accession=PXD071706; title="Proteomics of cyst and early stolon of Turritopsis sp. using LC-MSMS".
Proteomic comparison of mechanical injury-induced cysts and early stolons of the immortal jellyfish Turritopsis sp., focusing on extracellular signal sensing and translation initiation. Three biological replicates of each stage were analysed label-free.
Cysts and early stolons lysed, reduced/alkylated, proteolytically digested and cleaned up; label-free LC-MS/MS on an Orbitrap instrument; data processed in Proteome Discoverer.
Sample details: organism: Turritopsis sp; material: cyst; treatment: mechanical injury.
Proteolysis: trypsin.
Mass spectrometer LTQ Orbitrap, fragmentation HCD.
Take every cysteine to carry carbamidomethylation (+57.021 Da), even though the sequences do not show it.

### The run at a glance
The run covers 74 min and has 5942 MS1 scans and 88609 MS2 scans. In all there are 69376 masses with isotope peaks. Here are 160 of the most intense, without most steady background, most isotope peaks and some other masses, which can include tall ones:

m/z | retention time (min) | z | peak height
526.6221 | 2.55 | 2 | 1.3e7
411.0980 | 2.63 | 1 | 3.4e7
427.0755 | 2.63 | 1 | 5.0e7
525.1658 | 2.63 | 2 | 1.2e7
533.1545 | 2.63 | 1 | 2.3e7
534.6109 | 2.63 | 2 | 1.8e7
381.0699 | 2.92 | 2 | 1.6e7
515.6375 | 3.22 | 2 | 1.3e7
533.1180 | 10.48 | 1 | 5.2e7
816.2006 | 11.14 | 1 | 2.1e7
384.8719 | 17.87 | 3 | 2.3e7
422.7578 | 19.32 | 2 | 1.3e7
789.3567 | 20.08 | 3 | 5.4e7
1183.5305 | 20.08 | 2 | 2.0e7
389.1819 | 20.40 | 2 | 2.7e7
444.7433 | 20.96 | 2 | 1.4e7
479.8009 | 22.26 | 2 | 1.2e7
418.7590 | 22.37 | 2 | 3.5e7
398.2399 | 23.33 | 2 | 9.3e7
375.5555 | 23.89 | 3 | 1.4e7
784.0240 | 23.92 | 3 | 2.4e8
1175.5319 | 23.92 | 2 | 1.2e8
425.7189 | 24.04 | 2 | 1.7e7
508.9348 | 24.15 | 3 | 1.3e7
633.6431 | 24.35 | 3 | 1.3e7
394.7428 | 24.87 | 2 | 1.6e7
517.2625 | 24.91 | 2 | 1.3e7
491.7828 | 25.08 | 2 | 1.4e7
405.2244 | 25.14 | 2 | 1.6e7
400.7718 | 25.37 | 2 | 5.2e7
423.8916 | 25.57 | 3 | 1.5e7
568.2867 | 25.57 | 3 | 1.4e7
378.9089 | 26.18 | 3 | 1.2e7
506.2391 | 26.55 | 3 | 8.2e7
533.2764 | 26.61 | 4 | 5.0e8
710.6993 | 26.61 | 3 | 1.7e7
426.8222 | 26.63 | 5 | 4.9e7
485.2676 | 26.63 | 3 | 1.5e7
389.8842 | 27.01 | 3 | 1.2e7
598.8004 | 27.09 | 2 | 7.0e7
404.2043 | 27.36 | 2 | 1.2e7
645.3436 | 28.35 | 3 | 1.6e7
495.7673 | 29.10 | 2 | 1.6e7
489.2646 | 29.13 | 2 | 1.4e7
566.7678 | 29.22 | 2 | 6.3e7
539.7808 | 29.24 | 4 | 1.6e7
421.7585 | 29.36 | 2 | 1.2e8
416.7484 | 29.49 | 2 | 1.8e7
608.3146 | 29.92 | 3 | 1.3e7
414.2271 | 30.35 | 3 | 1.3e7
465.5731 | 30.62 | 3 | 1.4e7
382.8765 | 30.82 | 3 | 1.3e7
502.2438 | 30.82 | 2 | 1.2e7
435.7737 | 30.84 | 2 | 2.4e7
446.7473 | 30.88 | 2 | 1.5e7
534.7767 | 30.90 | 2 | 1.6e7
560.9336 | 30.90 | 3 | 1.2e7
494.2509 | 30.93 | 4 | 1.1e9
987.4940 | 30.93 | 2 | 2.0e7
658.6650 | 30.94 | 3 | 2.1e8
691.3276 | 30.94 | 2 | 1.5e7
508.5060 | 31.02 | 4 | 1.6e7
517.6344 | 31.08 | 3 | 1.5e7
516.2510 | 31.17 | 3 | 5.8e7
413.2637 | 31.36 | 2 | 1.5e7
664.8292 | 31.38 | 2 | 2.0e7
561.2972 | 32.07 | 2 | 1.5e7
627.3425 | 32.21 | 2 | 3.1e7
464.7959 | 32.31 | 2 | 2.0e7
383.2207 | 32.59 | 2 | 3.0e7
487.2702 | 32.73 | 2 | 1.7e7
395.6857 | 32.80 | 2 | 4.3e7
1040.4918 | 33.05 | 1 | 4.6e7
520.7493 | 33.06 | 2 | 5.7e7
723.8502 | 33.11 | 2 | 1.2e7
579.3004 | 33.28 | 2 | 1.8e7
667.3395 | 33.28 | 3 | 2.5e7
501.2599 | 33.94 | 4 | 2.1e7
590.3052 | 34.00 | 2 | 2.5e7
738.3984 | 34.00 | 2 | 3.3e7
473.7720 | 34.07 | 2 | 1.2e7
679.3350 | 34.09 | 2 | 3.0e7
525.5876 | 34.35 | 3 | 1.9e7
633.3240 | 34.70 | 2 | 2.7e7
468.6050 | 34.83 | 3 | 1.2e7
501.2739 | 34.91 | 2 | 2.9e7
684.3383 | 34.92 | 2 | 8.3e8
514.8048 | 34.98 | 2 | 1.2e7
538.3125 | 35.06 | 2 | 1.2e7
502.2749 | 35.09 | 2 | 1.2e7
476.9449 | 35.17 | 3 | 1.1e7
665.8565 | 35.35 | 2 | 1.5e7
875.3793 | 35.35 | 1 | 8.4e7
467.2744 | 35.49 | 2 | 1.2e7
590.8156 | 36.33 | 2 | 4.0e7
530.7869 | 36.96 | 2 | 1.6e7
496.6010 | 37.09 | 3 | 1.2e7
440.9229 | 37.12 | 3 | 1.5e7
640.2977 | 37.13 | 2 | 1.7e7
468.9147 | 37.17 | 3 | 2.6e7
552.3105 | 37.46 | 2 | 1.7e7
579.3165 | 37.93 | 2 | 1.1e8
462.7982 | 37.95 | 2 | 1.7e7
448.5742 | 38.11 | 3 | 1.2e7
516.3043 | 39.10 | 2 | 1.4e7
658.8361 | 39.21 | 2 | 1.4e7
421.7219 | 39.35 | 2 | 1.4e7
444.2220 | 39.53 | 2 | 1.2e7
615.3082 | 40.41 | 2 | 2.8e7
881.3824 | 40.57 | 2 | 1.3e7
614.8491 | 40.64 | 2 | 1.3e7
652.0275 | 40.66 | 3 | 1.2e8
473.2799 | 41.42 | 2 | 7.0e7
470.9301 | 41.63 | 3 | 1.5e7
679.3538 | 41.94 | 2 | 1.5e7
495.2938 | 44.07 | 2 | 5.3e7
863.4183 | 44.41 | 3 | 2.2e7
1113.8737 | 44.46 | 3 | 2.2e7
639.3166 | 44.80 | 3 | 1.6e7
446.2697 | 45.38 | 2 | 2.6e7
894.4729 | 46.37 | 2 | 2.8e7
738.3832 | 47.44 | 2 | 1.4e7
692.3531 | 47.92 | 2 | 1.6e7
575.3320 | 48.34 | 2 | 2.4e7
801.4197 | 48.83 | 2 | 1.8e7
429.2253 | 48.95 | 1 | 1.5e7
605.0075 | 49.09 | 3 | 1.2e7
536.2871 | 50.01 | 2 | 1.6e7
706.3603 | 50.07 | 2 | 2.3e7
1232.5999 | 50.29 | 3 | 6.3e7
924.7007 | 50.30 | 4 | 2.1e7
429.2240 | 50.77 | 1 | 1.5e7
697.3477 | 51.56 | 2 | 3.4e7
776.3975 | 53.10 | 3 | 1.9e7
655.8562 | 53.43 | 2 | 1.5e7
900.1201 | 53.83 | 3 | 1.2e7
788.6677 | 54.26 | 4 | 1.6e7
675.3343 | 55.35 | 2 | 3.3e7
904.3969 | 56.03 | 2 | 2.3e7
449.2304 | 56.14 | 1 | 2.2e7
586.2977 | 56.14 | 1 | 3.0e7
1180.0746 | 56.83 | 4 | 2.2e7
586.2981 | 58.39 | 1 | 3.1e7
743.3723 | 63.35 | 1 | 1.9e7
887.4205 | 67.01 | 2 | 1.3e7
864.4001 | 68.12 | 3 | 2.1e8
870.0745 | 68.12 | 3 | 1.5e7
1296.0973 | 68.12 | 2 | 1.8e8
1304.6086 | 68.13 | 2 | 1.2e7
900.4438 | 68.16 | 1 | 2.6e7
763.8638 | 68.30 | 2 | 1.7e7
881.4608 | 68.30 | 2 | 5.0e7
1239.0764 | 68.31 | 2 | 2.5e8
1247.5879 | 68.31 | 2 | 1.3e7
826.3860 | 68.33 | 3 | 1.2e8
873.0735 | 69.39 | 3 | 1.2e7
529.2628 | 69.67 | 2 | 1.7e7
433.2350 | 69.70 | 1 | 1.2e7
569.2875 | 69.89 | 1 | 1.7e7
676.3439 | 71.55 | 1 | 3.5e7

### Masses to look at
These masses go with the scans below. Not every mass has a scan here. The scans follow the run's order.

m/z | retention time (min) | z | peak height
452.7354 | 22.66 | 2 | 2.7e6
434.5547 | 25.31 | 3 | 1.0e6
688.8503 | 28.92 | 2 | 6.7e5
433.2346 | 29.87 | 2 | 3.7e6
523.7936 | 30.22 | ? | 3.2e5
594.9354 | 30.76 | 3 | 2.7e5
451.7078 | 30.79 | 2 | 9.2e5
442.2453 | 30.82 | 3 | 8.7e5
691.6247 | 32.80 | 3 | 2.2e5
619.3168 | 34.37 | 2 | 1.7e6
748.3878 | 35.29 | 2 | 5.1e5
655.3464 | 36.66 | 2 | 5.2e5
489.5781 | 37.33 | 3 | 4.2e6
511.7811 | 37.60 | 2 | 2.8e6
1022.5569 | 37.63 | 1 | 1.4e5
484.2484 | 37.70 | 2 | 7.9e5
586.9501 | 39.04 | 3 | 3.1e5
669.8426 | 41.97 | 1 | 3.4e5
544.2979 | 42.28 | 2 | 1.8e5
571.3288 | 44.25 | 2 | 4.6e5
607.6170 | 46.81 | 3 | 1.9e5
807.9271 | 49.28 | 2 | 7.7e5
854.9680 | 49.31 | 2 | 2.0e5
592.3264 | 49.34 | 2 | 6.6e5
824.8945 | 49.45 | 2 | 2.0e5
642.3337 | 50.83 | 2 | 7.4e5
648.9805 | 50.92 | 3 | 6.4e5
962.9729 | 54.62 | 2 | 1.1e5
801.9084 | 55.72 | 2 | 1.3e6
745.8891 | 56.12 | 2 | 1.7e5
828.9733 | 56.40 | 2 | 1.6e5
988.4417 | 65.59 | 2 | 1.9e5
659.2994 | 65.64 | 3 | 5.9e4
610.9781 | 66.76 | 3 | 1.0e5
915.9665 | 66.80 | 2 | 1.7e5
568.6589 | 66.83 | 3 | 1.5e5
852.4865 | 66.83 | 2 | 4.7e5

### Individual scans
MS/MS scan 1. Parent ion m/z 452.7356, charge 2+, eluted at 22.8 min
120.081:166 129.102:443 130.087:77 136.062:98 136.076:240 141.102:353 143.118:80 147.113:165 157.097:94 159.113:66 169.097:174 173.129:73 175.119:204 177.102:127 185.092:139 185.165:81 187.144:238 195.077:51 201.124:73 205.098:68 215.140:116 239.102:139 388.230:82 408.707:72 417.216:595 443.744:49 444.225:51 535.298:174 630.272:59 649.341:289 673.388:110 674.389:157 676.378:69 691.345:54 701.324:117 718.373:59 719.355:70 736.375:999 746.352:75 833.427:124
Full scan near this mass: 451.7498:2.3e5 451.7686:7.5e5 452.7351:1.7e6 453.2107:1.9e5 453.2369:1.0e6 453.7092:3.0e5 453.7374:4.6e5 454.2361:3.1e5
Match: APSNFNVR, probability 0.98
Peak labels:
120.081  imm(F)
141.102  a2
157.097  PS-CO internal
169.097  b2
175.119  y1
185.092  PS internal
388.230  y3
408.707  y7-NH3²⁺
417.216  y7²⁺
444.225  parent-NH3²⁺
535.298  y4
649.341  y5
736.375  y6
833.427  y7

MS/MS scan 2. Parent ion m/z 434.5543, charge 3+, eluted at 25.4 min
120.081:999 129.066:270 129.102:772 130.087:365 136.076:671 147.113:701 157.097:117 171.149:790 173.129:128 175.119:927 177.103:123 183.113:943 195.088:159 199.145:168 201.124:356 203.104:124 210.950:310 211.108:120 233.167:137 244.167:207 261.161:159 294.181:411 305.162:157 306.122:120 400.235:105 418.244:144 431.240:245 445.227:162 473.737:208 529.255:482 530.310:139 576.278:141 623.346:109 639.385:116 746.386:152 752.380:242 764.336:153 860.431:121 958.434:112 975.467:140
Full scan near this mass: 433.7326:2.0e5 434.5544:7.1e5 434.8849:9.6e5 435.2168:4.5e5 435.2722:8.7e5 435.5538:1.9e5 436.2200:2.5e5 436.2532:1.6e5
Match: VVGADNSEVHFK, probability 0.99
Peak labels:
120.081  imm(F)
129.102  y1-H2O
130.087  y1-NH3
147.113  y1
171.149  a2
199.145  b2
294.181  y2
431.240  y3
530.310  y4
746.386  y6
860.431  y7
958.434  y8-NH3
975.467  y8

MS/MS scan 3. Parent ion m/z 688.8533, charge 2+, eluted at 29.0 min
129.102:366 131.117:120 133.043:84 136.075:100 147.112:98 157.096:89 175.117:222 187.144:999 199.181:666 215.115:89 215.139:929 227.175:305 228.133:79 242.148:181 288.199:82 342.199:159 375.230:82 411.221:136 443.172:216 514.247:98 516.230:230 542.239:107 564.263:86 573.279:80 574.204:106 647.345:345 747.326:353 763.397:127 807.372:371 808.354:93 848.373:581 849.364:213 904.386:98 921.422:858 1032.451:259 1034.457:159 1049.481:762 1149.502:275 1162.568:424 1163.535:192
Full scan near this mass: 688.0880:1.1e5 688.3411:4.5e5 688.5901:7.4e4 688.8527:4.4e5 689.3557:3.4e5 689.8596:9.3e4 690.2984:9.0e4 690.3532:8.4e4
Match: TLIQNCGTNSIR, probability 0.99
Peak labels:
133.043  imm(C(cam))
175.117  y1
187.144  a2
199.181  LI-CO internal
215.139  b2
227.175  LI internal
242.148  IQ internal
288.199  y2
375.230  y3
516.230  y9-H2O²⁺
573.279  y10-NH3²⁺
647.345  y6
807.372  y7
904.386  y8-NH3
921.422  y8
1032.451  y9-NH3
1049.481  y9
1162.568  y10

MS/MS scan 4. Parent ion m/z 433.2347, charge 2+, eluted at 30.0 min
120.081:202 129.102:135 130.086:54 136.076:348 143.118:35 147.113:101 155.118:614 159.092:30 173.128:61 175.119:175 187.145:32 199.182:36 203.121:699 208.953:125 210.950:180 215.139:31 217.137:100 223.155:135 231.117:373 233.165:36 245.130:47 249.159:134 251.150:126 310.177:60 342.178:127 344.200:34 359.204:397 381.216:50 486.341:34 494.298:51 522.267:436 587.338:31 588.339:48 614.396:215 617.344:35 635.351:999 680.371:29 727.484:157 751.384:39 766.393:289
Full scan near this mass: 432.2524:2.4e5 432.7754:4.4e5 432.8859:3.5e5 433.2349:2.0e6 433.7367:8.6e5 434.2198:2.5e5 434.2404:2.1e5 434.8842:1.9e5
Match: VMLYPSR, probability 0.80
Peak labels:
136.076  imm(Y)
175.119  y1
203.121  a2
217.137  ML-CO internal
231.117  b2
245.130  ML internal
342.178  y3-NH3
344.200  b3
359.204  y3
522.267  y4
617.344  y5-H2O
635.351  y5
766.393  y6

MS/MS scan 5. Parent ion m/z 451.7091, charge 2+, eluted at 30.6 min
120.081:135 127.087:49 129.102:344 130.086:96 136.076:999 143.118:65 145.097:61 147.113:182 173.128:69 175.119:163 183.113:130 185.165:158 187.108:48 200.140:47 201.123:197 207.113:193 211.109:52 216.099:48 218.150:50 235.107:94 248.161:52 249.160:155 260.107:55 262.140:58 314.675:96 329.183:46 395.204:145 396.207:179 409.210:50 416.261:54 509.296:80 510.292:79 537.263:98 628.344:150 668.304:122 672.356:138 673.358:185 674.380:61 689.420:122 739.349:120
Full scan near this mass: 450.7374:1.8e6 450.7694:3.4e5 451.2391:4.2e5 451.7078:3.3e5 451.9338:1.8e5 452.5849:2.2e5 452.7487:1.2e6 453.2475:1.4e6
Match: YAMGAFDK, probability 0.99
Peak labels:
120.081  imm(F)
129.102  y1-H2O
130.086  y1-NH3
136.076  imm(Y)
147.113  y1
207.113  a2
235.107  b2
260.107  AMG internal
262.140  y2
409.210  y3
537.263  y5
668.304  y6
739.349  y7

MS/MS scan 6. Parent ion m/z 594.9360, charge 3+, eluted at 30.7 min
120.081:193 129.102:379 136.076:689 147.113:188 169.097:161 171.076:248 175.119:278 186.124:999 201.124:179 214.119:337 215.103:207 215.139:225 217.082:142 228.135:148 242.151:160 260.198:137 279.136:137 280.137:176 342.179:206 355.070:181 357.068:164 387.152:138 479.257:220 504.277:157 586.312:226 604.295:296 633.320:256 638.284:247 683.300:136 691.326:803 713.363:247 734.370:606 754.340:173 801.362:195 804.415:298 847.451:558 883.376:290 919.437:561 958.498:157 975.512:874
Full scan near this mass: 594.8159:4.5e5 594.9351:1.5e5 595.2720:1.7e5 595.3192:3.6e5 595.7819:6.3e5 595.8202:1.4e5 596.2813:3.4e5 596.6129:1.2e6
Match: HE[Methyl]AASQYVEAANCYR, probability 0.35
Peak labels:
136.076  imm(Y)
175.119  y1
638.284  b6
683.300  y5
754.340  y6
801.362  b7
883.376  y7

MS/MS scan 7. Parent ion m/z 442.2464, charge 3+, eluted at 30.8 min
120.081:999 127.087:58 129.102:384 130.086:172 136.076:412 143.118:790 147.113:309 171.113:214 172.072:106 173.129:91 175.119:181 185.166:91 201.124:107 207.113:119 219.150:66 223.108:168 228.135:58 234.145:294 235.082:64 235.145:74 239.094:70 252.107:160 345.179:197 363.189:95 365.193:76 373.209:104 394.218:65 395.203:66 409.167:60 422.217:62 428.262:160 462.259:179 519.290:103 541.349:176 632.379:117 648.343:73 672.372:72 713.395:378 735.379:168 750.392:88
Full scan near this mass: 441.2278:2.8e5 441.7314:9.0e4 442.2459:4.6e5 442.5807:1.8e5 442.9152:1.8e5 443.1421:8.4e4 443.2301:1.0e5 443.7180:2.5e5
Match: GINHITNLVESK, probability 0.99
Peak labels:
129.102  y1-H2O
130.086  y1-NH3
143.118  a2
147.113  y1
171.113  b2
234.145  y2
345.179  y3-H2O
363.189  y3
365.193  INH internal
422.217  b4
462.259  y4
750.392  b7

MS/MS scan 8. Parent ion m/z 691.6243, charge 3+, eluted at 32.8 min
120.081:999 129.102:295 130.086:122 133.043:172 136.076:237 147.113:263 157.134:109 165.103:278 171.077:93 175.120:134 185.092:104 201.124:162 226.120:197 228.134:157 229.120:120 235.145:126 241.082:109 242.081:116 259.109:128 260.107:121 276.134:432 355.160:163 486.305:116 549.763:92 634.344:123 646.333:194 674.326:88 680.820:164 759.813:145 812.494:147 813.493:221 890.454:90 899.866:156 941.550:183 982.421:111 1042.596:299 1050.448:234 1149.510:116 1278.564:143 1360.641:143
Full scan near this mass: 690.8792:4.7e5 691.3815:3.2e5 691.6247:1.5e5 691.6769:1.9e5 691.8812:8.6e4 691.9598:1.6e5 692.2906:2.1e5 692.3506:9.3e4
Match: FQMMQEEVCDECPNKK, probability 0.90
Peak labels:
120.081  imm(F)
129.102  y1-H2O
130.086  y1-NH3
133.043  imm(C(cam))
147.113  y1
201.124  EV-CO internal
229.120  EV internal
235.145  y4-NH3²⁺
259.109  b2-NH3
260.107  QM internal
276.134  b2
486.305  y4
646.333  y5
759.813  y12-NH3²⁺
1050.448  y8
1149.510  y9
1278.564  y10

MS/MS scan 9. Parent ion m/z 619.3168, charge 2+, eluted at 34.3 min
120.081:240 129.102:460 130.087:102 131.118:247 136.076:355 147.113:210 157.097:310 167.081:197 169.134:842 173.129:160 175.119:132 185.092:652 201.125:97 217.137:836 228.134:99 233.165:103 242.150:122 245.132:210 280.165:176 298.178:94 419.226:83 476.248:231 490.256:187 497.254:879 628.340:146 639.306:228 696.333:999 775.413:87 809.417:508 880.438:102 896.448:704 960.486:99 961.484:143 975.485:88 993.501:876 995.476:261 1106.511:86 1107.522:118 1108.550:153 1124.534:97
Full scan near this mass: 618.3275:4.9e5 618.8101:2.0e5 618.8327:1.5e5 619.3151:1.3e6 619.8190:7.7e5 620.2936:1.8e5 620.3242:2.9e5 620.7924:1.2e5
Match: LMPSIGYGSNAK, probability 0.99
Peak labels:
129.102  y1-H2O
130.087  y1-NH3
136.076  imm(Y)
147.113  y1
157.097  PS-CO internal
167.081  PS-H2O internal
185.092  PS internal
201.125  y2-NH3
217.137  a2
245.132  b2
280.165  PSI-H2O internal
298.178  PSI internal
419.226  y4
476.248  y5
497.254  y10²⁺
639.306  y6
696.333  y7
809.417  y8
896.448  y9
975.485  y10-H2O
993.501  y10
1107.522  y11-NH3
1124.534  y11

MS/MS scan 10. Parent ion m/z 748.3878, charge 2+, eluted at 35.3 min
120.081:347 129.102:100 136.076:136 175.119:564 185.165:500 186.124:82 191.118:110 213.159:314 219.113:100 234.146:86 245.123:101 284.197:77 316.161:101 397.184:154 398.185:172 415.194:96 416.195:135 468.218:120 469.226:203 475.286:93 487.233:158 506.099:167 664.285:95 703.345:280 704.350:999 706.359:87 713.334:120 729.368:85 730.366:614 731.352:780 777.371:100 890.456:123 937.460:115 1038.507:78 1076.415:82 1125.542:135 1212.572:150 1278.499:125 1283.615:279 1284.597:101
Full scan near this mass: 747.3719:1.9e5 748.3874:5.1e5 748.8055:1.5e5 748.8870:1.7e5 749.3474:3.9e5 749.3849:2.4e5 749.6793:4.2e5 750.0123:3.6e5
Match: IVASSTGEFEAGISK, probability 0.99
Peak labels:
120.081  imm(F)
129.102  y1-H2O
185.165  a2
213.159  b2
234.146  y2
284.197  b3
475.286  y5
937.460  y9
1038.507  y10
1125.542  y11
1212.572  y12
1283.615  y13

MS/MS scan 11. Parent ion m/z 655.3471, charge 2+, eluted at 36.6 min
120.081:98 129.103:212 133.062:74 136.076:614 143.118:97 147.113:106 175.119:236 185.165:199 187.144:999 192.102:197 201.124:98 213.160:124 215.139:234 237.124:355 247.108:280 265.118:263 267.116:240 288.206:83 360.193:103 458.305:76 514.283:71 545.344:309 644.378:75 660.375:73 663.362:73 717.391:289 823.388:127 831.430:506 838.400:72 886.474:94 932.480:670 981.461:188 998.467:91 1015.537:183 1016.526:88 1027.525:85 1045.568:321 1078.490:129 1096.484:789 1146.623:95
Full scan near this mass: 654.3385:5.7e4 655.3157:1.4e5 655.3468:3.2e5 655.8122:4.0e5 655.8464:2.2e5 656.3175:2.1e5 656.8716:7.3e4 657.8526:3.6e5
Match: YTLTNGDSGIIR, probability 0.90
Peak labels:
136.076  imm(Y)
175.119  y1
187.144  TL-CO internal
215.139  TL internal
237.124  a2
247.108  b2-H2O
265.118  b2
288.206  y2
360.193  b3-H2O
458.305  y4
514.283  y10-H2O²⁺
545.344  y5
660.375  y6
717.391  y7
831.430  y8
932.480  y9
1045.568  y10
1146.623  y11

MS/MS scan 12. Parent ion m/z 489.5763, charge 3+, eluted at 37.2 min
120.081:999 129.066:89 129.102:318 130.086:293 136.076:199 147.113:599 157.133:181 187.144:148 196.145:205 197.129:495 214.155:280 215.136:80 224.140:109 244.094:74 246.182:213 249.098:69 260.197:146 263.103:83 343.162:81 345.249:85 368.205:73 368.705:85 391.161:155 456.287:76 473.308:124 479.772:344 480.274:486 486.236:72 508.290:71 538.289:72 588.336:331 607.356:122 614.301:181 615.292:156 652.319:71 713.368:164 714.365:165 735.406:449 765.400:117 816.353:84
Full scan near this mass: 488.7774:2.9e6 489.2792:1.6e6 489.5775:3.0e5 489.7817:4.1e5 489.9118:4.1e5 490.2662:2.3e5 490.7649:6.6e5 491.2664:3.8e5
Match: ALEHYTDLYDVK, probability 0.60
Peak labels:
129.102  y1-H2O
130.086  y1-NH3
136.076  imm(Y)
147.113  y1
157.133  a2
246.182  y2
614.301  b5

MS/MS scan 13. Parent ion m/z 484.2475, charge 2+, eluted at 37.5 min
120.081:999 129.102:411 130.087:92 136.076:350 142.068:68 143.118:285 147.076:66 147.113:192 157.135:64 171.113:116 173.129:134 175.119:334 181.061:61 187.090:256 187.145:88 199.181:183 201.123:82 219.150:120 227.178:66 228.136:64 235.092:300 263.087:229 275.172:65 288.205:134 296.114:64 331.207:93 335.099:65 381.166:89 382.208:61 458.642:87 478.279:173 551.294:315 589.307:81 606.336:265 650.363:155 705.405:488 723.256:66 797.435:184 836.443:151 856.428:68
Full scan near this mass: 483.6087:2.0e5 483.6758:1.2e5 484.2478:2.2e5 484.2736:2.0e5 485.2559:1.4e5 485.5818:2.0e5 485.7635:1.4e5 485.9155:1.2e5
Match: MMVQFVGR, probability 0.95
Peak labels:
120.081  imm(F)
175.119  y1
228.136  VQ internal
235.092  a2
263.087  b2
331.207  y3
478.279  y4
589.307  y5-NH3
606.336  y5
705.405  y6
836.443  y7

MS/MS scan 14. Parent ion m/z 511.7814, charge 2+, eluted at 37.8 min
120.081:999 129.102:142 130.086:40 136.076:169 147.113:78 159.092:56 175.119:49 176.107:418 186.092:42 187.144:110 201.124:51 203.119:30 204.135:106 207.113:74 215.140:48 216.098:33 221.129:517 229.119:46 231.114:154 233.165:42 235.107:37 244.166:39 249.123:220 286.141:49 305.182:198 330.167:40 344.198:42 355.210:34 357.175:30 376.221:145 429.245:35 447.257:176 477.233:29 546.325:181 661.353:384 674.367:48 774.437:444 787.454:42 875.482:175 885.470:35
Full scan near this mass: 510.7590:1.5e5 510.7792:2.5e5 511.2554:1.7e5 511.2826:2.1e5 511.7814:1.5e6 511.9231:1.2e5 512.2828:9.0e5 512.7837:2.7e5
Match: FTLDVGATAK, probability 0.98
Peak labels:
120.081  imm(F)
129.102  y1-H2O
130.086  y1-NH3
147.113  y1
187.144  TL-CO internal
201.124  y2-NH3
215.140  TL internal
221.129  a2
229.119  LD internal
231.114  b2-H2O
249.123  b2
330.167  TLD internal
344.198  b3-H2O
429.245  y5-H2O
447.257  y5
477.233  b4
546.325  y6
661.353  y7
774.437  y8
875.482  y9

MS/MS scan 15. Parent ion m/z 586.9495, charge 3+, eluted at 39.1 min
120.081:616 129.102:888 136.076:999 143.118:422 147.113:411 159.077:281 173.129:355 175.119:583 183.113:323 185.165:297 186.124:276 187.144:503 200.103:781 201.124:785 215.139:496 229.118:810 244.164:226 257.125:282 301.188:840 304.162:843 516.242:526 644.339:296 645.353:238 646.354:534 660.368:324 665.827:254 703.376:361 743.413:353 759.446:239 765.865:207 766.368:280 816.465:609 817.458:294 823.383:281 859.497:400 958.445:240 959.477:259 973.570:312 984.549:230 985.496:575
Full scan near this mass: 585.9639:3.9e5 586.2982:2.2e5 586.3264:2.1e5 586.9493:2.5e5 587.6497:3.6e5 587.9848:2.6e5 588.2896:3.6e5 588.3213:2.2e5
Match: LDAEDMVNQVKPDER, probability 0.99
Peak labels:
175.119  y1
201.124  a2
229.118  b2
304.162  y2
516.242  y4
644.339  y5
665.827  y11²⁺
743.413  y6
765.865  y13²⁺
766.368  y13²⁺ isotope
823.383  y14²⁺
985.496  y8

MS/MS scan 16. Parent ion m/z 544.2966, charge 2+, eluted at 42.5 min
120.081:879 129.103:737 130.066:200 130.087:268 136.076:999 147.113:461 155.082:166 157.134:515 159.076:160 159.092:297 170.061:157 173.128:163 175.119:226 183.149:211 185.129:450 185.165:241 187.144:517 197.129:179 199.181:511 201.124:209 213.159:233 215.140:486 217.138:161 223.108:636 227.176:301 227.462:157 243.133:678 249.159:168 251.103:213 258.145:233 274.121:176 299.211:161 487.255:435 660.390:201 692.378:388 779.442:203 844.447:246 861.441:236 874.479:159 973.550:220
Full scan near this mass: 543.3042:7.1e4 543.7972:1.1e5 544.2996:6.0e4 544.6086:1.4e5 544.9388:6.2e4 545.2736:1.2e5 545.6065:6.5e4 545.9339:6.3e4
Match: IEFPLPDQK with an M+1 precursor, probability 0.55
Peak labels:
120.081  imm(F)
129.103  y1-H2O
130.087  y1-NH3
147.113  y1
215.140  a2
243.133  b2
258.145  y2-NH3
487.255  b4
844.447  y7

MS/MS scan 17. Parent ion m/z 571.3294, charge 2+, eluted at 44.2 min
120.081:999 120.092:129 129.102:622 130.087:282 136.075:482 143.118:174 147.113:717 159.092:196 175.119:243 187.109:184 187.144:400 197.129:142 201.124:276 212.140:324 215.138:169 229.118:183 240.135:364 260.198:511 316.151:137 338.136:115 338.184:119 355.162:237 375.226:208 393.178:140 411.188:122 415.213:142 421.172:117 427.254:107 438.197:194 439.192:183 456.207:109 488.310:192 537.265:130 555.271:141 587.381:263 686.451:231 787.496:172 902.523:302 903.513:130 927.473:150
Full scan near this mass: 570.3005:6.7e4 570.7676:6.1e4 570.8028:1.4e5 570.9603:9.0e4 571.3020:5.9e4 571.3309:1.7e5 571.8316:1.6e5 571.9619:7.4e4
Match: [Delta:H(2)C(2)]-VNDTVIVDIK, probability 0.85
Peak labels:
129.102  y1-H2O
130.087  y1-NH3
147.113  y1
201.124  TV internal
212.140  a2
229.118  DI internal
240.135  b2
260.198  y2
316.151  DTV internal
338.136  b3-NH3
355.162  b3
375.226  y3
427.254  VIVD internal
438.197  b4-H2O
456.207  b4
537.265  b5-H2O
587.381  y5
686.451  y6
787.496  y7
902.523  y8

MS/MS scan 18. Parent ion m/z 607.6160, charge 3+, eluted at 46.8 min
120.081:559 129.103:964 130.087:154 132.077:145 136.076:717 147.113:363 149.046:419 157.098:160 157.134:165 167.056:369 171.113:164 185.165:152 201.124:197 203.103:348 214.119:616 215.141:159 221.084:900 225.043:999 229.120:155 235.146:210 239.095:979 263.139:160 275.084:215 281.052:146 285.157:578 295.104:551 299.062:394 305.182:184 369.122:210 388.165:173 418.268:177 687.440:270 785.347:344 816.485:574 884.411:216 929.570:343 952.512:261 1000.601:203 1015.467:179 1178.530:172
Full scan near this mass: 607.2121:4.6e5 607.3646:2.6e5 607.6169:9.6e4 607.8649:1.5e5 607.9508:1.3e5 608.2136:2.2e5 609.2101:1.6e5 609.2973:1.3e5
Match: GVNCIVYMVDAADHEK, probability 0.90
Peak labels:
129.103  a2
130.087  y1-NH3
136.076  imm(Y)
147.113  y1
157.098  b2
388.165  NCI internal
785.347  y7
884.411  y8
1015.467  y9
1178.530  y10
Likely also present: VNALEAVVLASK (2+), giving b2 214.119, b3 285.157, y3 305.182, y4 418.268, y7 687.440, y8 816.485, y9 929.570

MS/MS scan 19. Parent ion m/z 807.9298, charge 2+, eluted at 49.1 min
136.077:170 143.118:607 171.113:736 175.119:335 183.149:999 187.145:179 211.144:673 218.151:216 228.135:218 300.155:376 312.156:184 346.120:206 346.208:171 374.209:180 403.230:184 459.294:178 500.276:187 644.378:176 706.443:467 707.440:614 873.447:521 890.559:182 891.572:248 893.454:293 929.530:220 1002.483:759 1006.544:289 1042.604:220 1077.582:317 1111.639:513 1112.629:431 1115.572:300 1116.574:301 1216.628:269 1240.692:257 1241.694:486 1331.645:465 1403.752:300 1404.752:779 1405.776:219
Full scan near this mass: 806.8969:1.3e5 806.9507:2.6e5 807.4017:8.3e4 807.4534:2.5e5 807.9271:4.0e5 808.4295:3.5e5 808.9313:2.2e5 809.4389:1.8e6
Match: INCGQIEEVIIQAK, probability 0.90
Peak labels:
218.151  y2
228.135  b2
346.208  y3
459.294  y4
929.530  y8
1042.604  y9

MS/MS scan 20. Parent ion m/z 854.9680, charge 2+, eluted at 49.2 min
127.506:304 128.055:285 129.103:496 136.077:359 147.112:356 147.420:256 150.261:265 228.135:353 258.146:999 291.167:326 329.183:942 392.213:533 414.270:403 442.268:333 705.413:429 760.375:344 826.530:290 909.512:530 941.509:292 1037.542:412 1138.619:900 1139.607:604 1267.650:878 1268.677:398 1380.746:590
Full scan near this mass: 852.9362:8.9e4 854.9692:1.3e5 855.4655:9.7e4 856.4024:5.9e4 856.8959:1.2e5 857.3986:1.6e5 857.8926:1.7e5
Match: TGVAIETQGFTIVTSGK, probability 0.90
Peak labels:
129.103  y1-H2O
147.112  y1
228.135  GVA internal
258.146  b3
291.167  y3
329.183  b4
392.213  y4
414.270  a5
442.268  b5
705.413  y7
909.512  y9
1037.542  y10
1138.619  y11
1267.650  y12
1380.746  y13

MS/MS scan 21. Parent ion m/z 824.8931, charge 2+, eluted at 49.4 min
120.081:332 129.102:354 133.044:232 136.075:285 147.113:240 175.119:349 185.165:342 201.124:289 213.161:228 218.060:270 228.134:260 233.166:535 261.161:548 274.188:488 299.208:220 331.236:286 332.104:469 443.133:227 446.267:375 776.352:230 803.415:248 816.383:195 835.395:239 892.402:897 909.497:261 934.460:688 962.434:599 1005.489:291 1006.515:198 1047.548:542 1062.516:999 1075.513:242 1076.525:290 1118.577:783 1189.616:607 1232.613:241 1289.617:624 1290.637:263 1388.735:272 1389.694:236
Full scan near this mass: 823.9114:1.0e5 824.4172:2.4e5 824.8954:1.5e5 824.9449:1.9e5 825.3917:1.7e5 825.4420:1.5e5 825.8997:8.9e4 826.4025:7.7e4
Match: CGNQAALMELDDALK, probability 0.50 or CGNQAAIMELDDALK, probability 0.50
Peak labels for the leading candidate:
129.102  y1-H2O
133.044  a1
147.113  y1
218.060  b2
331.236  y3
332.104  b3
443.133  b4-NH3
446.267  y4
803.415  y7
816.383  parent-NH3²⁺
934.460  y8
1047.548  y9
1118.577  y10
1189.616  y11

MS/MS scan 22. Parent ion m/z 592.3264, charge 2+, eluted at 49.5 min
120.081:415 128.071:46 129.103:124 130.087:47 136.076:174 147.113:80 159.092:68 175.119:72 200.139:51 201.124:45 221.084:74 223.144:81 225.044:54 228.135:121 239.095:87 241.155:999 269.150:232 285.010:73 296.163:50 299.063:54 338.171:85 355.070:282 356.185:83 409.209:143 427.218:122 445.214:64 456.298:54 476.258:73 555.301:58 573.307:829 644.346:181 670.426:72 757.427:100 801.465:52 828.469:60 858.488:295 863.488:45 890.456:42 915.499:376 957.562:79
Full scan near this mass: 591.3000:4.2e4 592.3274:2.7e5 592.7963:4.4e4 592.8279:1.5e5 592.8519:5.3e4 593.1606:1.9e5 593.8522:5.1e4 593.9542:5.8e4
Match: [Delta:H(2)C(2)]-EISALAPPTMK, probability 0.90
Peak labels:
128.071  a1
129.103  y1-H2O
130.087  y1-NH3
147.113  y1
201.124  IS internal
241.155  a2
269.150  b2
296.163  PPT internal
338.171  b3-H2O
356.185  b3
409.209  b4-H2O
427.218  b4
476.258  y4
555.301  y5-H2O
573.307  y5
644.346  y6
757.427  y7
828.469  y8
915.499  y9

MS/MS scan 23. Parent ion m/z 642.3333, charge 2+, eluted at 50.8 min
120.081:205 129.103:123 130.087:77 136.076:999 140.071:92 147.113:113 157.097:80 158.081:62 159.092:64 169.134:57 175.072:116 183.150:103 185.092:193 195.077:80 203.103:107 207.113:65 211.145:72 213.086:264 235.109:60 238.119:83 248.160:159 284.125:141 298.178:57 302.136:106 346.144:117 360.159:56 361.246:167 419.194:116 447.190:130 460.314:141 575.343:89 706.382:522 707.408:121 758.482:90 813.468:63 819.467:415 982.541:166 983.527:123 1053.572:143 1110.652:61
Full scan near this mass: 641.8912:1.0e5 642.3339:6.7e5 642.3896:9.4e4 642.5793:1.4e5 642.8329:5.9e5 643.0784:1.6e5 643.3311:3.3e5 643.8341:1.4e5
Match: unknown

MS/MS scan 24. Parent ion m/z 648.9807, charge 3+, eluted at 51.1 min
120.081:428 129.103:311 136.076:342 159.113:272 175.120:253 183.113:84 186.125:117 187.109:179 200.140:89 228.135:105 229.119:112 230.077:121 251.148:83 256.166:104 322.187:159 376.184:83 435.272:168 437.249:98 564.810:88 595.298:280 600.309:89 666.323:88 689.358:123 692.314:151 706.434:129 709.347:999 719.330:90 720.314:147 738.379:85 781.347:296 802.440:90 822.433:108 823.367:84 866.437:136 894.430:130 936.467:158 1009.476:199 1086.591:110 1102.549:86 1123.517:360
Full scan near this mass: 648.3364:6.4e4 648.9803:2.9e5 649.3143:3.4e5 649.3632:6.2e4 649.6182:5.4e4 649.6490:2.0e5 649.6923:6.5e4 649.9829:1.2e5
Match: SVLHNDDLDNINCLFR, probability 0.99
Peak labels:
120.081  imm(F)
159.113  a2
175.120  y1
187.109  b2
200.140  NI-CO internal
228.135  NI internal
229.119  DL internal
230.077  ND internal
322.187  y2
435.272  y3
437.249  b4
595.298  y4
666.323  b6
692.314  y5-NH3
709.347  y5
781.347  b7
822.433  y6
823.367  y13²⁺
866.437  a8
894.430  b8
936.467  y7
1009.476  b9
1123.517  b10

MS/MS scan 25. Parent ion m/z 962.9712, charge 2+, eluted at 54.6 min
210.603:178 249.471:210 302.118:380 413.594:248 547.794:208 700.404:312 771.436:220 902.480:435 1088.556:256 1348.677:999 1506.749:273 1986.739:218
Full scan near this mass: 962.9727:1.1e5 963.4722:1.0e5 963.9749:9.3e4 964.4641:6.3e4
Match: STMVGTPYWMAPEVVTR, probability 0.90
Peak labels:
302.118  b3-H2O
700.404  y6
771.436  y7
902.480  y8
1088.556  y9
1348.677  y11
1506.749  y13

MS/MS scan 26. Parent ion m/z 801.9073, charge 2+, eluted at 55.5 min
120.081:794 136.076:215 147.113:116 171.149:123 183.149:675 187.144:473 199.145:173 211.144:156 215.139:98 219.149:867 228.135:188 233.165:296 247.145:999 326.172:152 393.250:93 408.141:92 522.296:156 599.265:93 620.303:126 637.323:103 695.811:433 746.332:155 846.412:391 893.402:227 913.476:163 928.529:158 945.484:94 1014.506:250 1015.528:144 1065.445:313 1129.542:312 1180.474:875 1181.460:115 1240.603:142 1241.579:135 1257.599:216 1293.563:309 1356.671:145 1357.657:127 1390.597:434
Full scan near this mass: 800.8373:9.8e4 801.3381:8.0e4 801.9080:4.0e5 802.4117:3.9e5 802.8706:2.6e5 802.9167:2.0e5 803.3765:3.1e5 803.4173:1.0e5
Match: VFVQDTIYDEFVK, probability 0.99
Peak labels:
120.081  imm(F)
136.076  imm(Y)
147.113  y1
219.149  a2
228.135  VQ internal
247.145  b2
393.250  y3
408.141  YDE internal
522.296  y4
620.303  y5-NH3
637.323  y5
913.476  y7
1014.506  y8
1129.542  y9
1257.599  y10
1356.671  y11
1357.657  b11
Likely also present: TIPIDGDFFCYTR (2+), giving b2 215.139, y4 599.265, y5 746.332, y6 893.402, y8 1065.445, y9 1180.474, y10 1293.563

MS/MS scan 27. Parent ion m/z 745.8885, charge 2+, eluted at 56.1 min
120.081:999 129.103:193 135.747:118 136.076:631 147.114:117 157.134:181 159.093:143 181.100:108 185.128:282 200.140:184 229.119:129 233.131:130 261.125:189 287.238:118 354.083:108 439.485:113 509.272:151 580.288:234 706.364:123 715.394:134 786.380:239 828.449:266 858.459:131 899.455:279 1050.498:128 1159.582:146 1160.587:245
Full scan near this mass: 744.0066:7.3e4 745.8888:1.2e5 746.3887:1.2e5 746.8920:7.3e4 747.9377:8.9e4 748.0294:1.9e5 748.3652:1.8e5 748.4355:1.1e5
Match: IAFPYLYNNFTK, probability 0.99
Peak labels:
120.081  imm(F)
129.103  y1-H2O
136.076  imm(Y)
147.114  y1
157.134  a2
185.128  b2
233.131  PY-CO internal
261.125  PY internal
509.272  y4
580.288  y9²⁺
786.380  y6
899.455  y7
1159.582  y9

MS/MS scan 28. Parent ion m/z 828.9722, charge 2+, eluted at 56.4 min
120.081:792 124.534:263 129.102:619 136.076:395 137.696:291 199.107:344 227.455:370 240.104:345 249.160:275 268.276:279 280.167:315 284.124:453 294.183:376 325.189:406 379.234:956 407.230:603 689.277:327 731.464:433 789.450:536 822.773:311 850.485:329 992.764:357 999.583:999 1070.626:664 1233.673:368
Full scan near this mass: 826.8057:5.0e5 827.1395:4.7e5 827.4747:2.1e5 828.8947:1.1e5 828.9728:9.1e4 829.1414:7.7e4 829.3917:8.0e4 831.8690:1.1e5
Match: QPVVYAPLPGEIVFK, probability 0.90
Peak labels:
120.081  imm(F)
129.102  y1-H2O
136.076  imm(Y)
284.124  PGE internal
294.183  y2
325.189  b3
379.234  APLP internal
407.230  b4-NH3
789.450  y7
850.485  b8-H2O
999.583  y9
1070.626  y10
1233.673  y11

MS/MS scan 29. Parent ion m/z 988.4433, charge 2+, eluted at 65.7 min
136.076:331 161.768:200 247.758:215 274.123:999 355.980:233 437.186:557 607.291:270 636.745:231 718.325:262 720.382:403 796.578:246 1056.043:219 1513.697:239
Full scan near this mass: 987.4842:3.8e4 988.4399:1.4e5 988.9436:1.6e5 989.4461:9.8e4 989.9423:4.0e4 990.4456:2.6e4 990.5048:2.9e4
Match: LCYVALDFEQEMQTAAS, probability 0.85
Peak labels:
136.076  imm(Y)
274.123  b2
437.186  b3
607.291  b5
720.382  b6

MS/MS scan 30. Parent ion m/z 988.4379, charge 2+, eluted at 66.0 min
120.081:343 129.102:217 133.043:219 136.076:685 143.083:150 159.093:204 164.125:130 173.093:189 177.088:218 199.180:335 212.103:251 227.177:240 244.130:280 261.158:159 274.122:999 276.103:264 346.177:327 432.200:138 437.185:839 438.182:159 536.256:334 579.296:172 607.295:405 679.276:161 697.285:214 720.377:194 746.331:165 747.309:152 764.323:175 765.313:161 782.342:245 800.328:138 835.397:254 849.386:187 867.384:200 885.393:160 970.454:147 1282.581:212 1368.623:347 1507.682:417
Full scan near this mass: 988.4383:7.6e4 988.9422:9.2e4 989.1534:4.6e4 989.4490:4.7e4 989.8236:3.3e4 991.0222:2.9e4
The same precursor as scan 29 and at about the same time. The peaks in common include scan 29's b2, b3, b5 and b6.
Match: LCYVALDFEQEMQTAAS, probability 0.99
Peak labels:
120.081  imm(F)
133.043  imm(C(cam))
136.076  imm(Y)
143.083  AA internal
173.093  TA internal
177.088  y2
244.130  TAA internal
274.122  b2
437.185  b3
536.256  b4
579.296  a5
607.295  b5
720.377  b6
835.397  b7
1368.623  b11

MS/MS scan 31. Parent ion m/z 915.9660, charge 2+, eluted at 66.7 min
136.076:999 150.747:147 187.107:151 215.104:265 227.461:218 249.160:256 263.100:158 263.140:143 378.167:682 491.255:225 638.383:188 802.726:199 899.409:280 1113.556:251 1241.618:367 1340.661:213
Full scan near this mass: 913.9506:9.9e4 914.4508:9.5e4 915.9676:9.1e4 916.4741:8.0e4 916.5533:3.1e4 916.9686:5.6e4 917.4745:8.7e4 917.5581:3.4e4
Match: DVYIVQTLMETDLYK, probability 0.90
Peak labels:
136.076  imm(Y)
187.107  a2
215.104  b2
263.140  VY internal
378.167  b3
491.255  b4
899.409  y7
1113.556  y9
1241.618  y10
1340.661  y11

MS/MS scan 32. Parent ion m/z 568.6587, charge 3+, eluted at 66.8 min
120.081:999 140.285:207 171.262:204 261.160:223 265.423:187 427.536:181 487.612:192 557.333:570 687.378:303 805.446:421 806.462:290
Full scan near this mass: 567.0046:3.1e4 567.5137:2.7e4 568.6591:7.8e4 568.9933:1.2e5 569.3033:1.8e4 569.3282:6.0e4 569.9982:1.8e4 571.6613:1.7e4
Match: FLEPSLVLTFPEAIK, probability 0.90
Peak labels:
120.081  imm(F)
261.160  b2
557.333  y5
687.378  b6
805.446  y7

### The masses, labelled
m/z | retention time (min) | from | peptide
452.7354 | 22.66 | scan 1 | APSNFNVR
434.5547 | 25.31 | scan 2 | VVGADNSEVHFK
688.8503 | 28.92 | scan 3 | TLIQNCGTNSIR
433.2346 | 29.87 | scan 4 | VMLYPSR (uncertain)
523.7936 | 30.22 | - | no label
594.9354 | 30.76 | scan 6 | HE[Methyl]AASQYVEAANCYR (only a guess)
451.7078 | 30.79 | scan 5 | YAMGAFDK
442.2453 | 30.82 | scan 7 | GINHITNLVESK
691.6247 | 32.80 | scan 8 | FQMMQEEVCDECPNKK
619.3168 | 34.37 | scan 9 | LMPSIGYGSNAK
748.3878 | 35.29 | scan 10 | IVASSTGEFEAGISK
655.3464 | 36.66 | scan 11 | YTLTNGDSGIIR
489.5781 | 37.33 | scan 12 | ALEHYTDLYDVK (uncertain)
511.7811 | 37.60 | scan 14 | FTLDVGATAK
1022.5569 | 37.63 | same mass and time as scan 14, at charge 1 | FTLDVGATAK
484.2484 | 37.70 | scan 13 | MMVQFVGR
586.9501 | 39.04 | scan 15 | LDAEDMVNQVKPDER
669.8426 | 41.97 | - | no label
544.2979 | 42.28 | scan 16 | IEFPLPDQK with an M+1 precursor (uncertain)
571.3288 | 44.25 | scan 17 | [Delta:H(2)C(2)]-VNDTVIVDIK
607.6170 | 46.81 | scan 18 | GVNCIVYMVDAADHEK
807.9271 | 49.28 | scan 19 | INCGQIEEVIIQAK
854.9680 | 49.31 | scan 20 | TGVAIETQGFTIVTSGK
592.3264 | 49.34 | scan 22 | [Delta:H(2)C(2)]-EISALAPPTMK
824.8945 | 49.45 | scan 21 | CGNQAALMELDDALK (I or L uncertain)
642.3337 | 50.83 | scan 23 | no label
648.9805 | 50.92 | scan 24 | SVLHNDDLDNINCLFR
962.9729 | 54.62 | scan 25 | STMVGTPYWMAPEVVTR
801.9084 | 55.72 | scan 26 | VFVQDTIYDEFVK
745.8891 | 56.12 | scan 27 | IAFPYLYNNFTK
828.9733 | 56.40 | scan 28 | QPVVYAPLPGEIVFK
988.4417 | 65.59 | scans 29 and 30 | LCYVALDFEQEMQTAAS
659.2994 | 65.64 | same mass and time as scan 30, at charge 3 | LCYVALDFEQEMQTAAS
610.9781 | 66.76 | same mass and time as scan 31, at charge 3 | DVYIVQTLMETDLYK
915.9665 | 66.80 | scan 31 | DVYIVQTLMETDLYK
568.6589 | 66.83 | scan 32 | FLEPSLVLTFPEAIK
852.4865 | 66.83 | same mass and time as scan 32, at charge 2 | FLEPSLVLTFPEAIK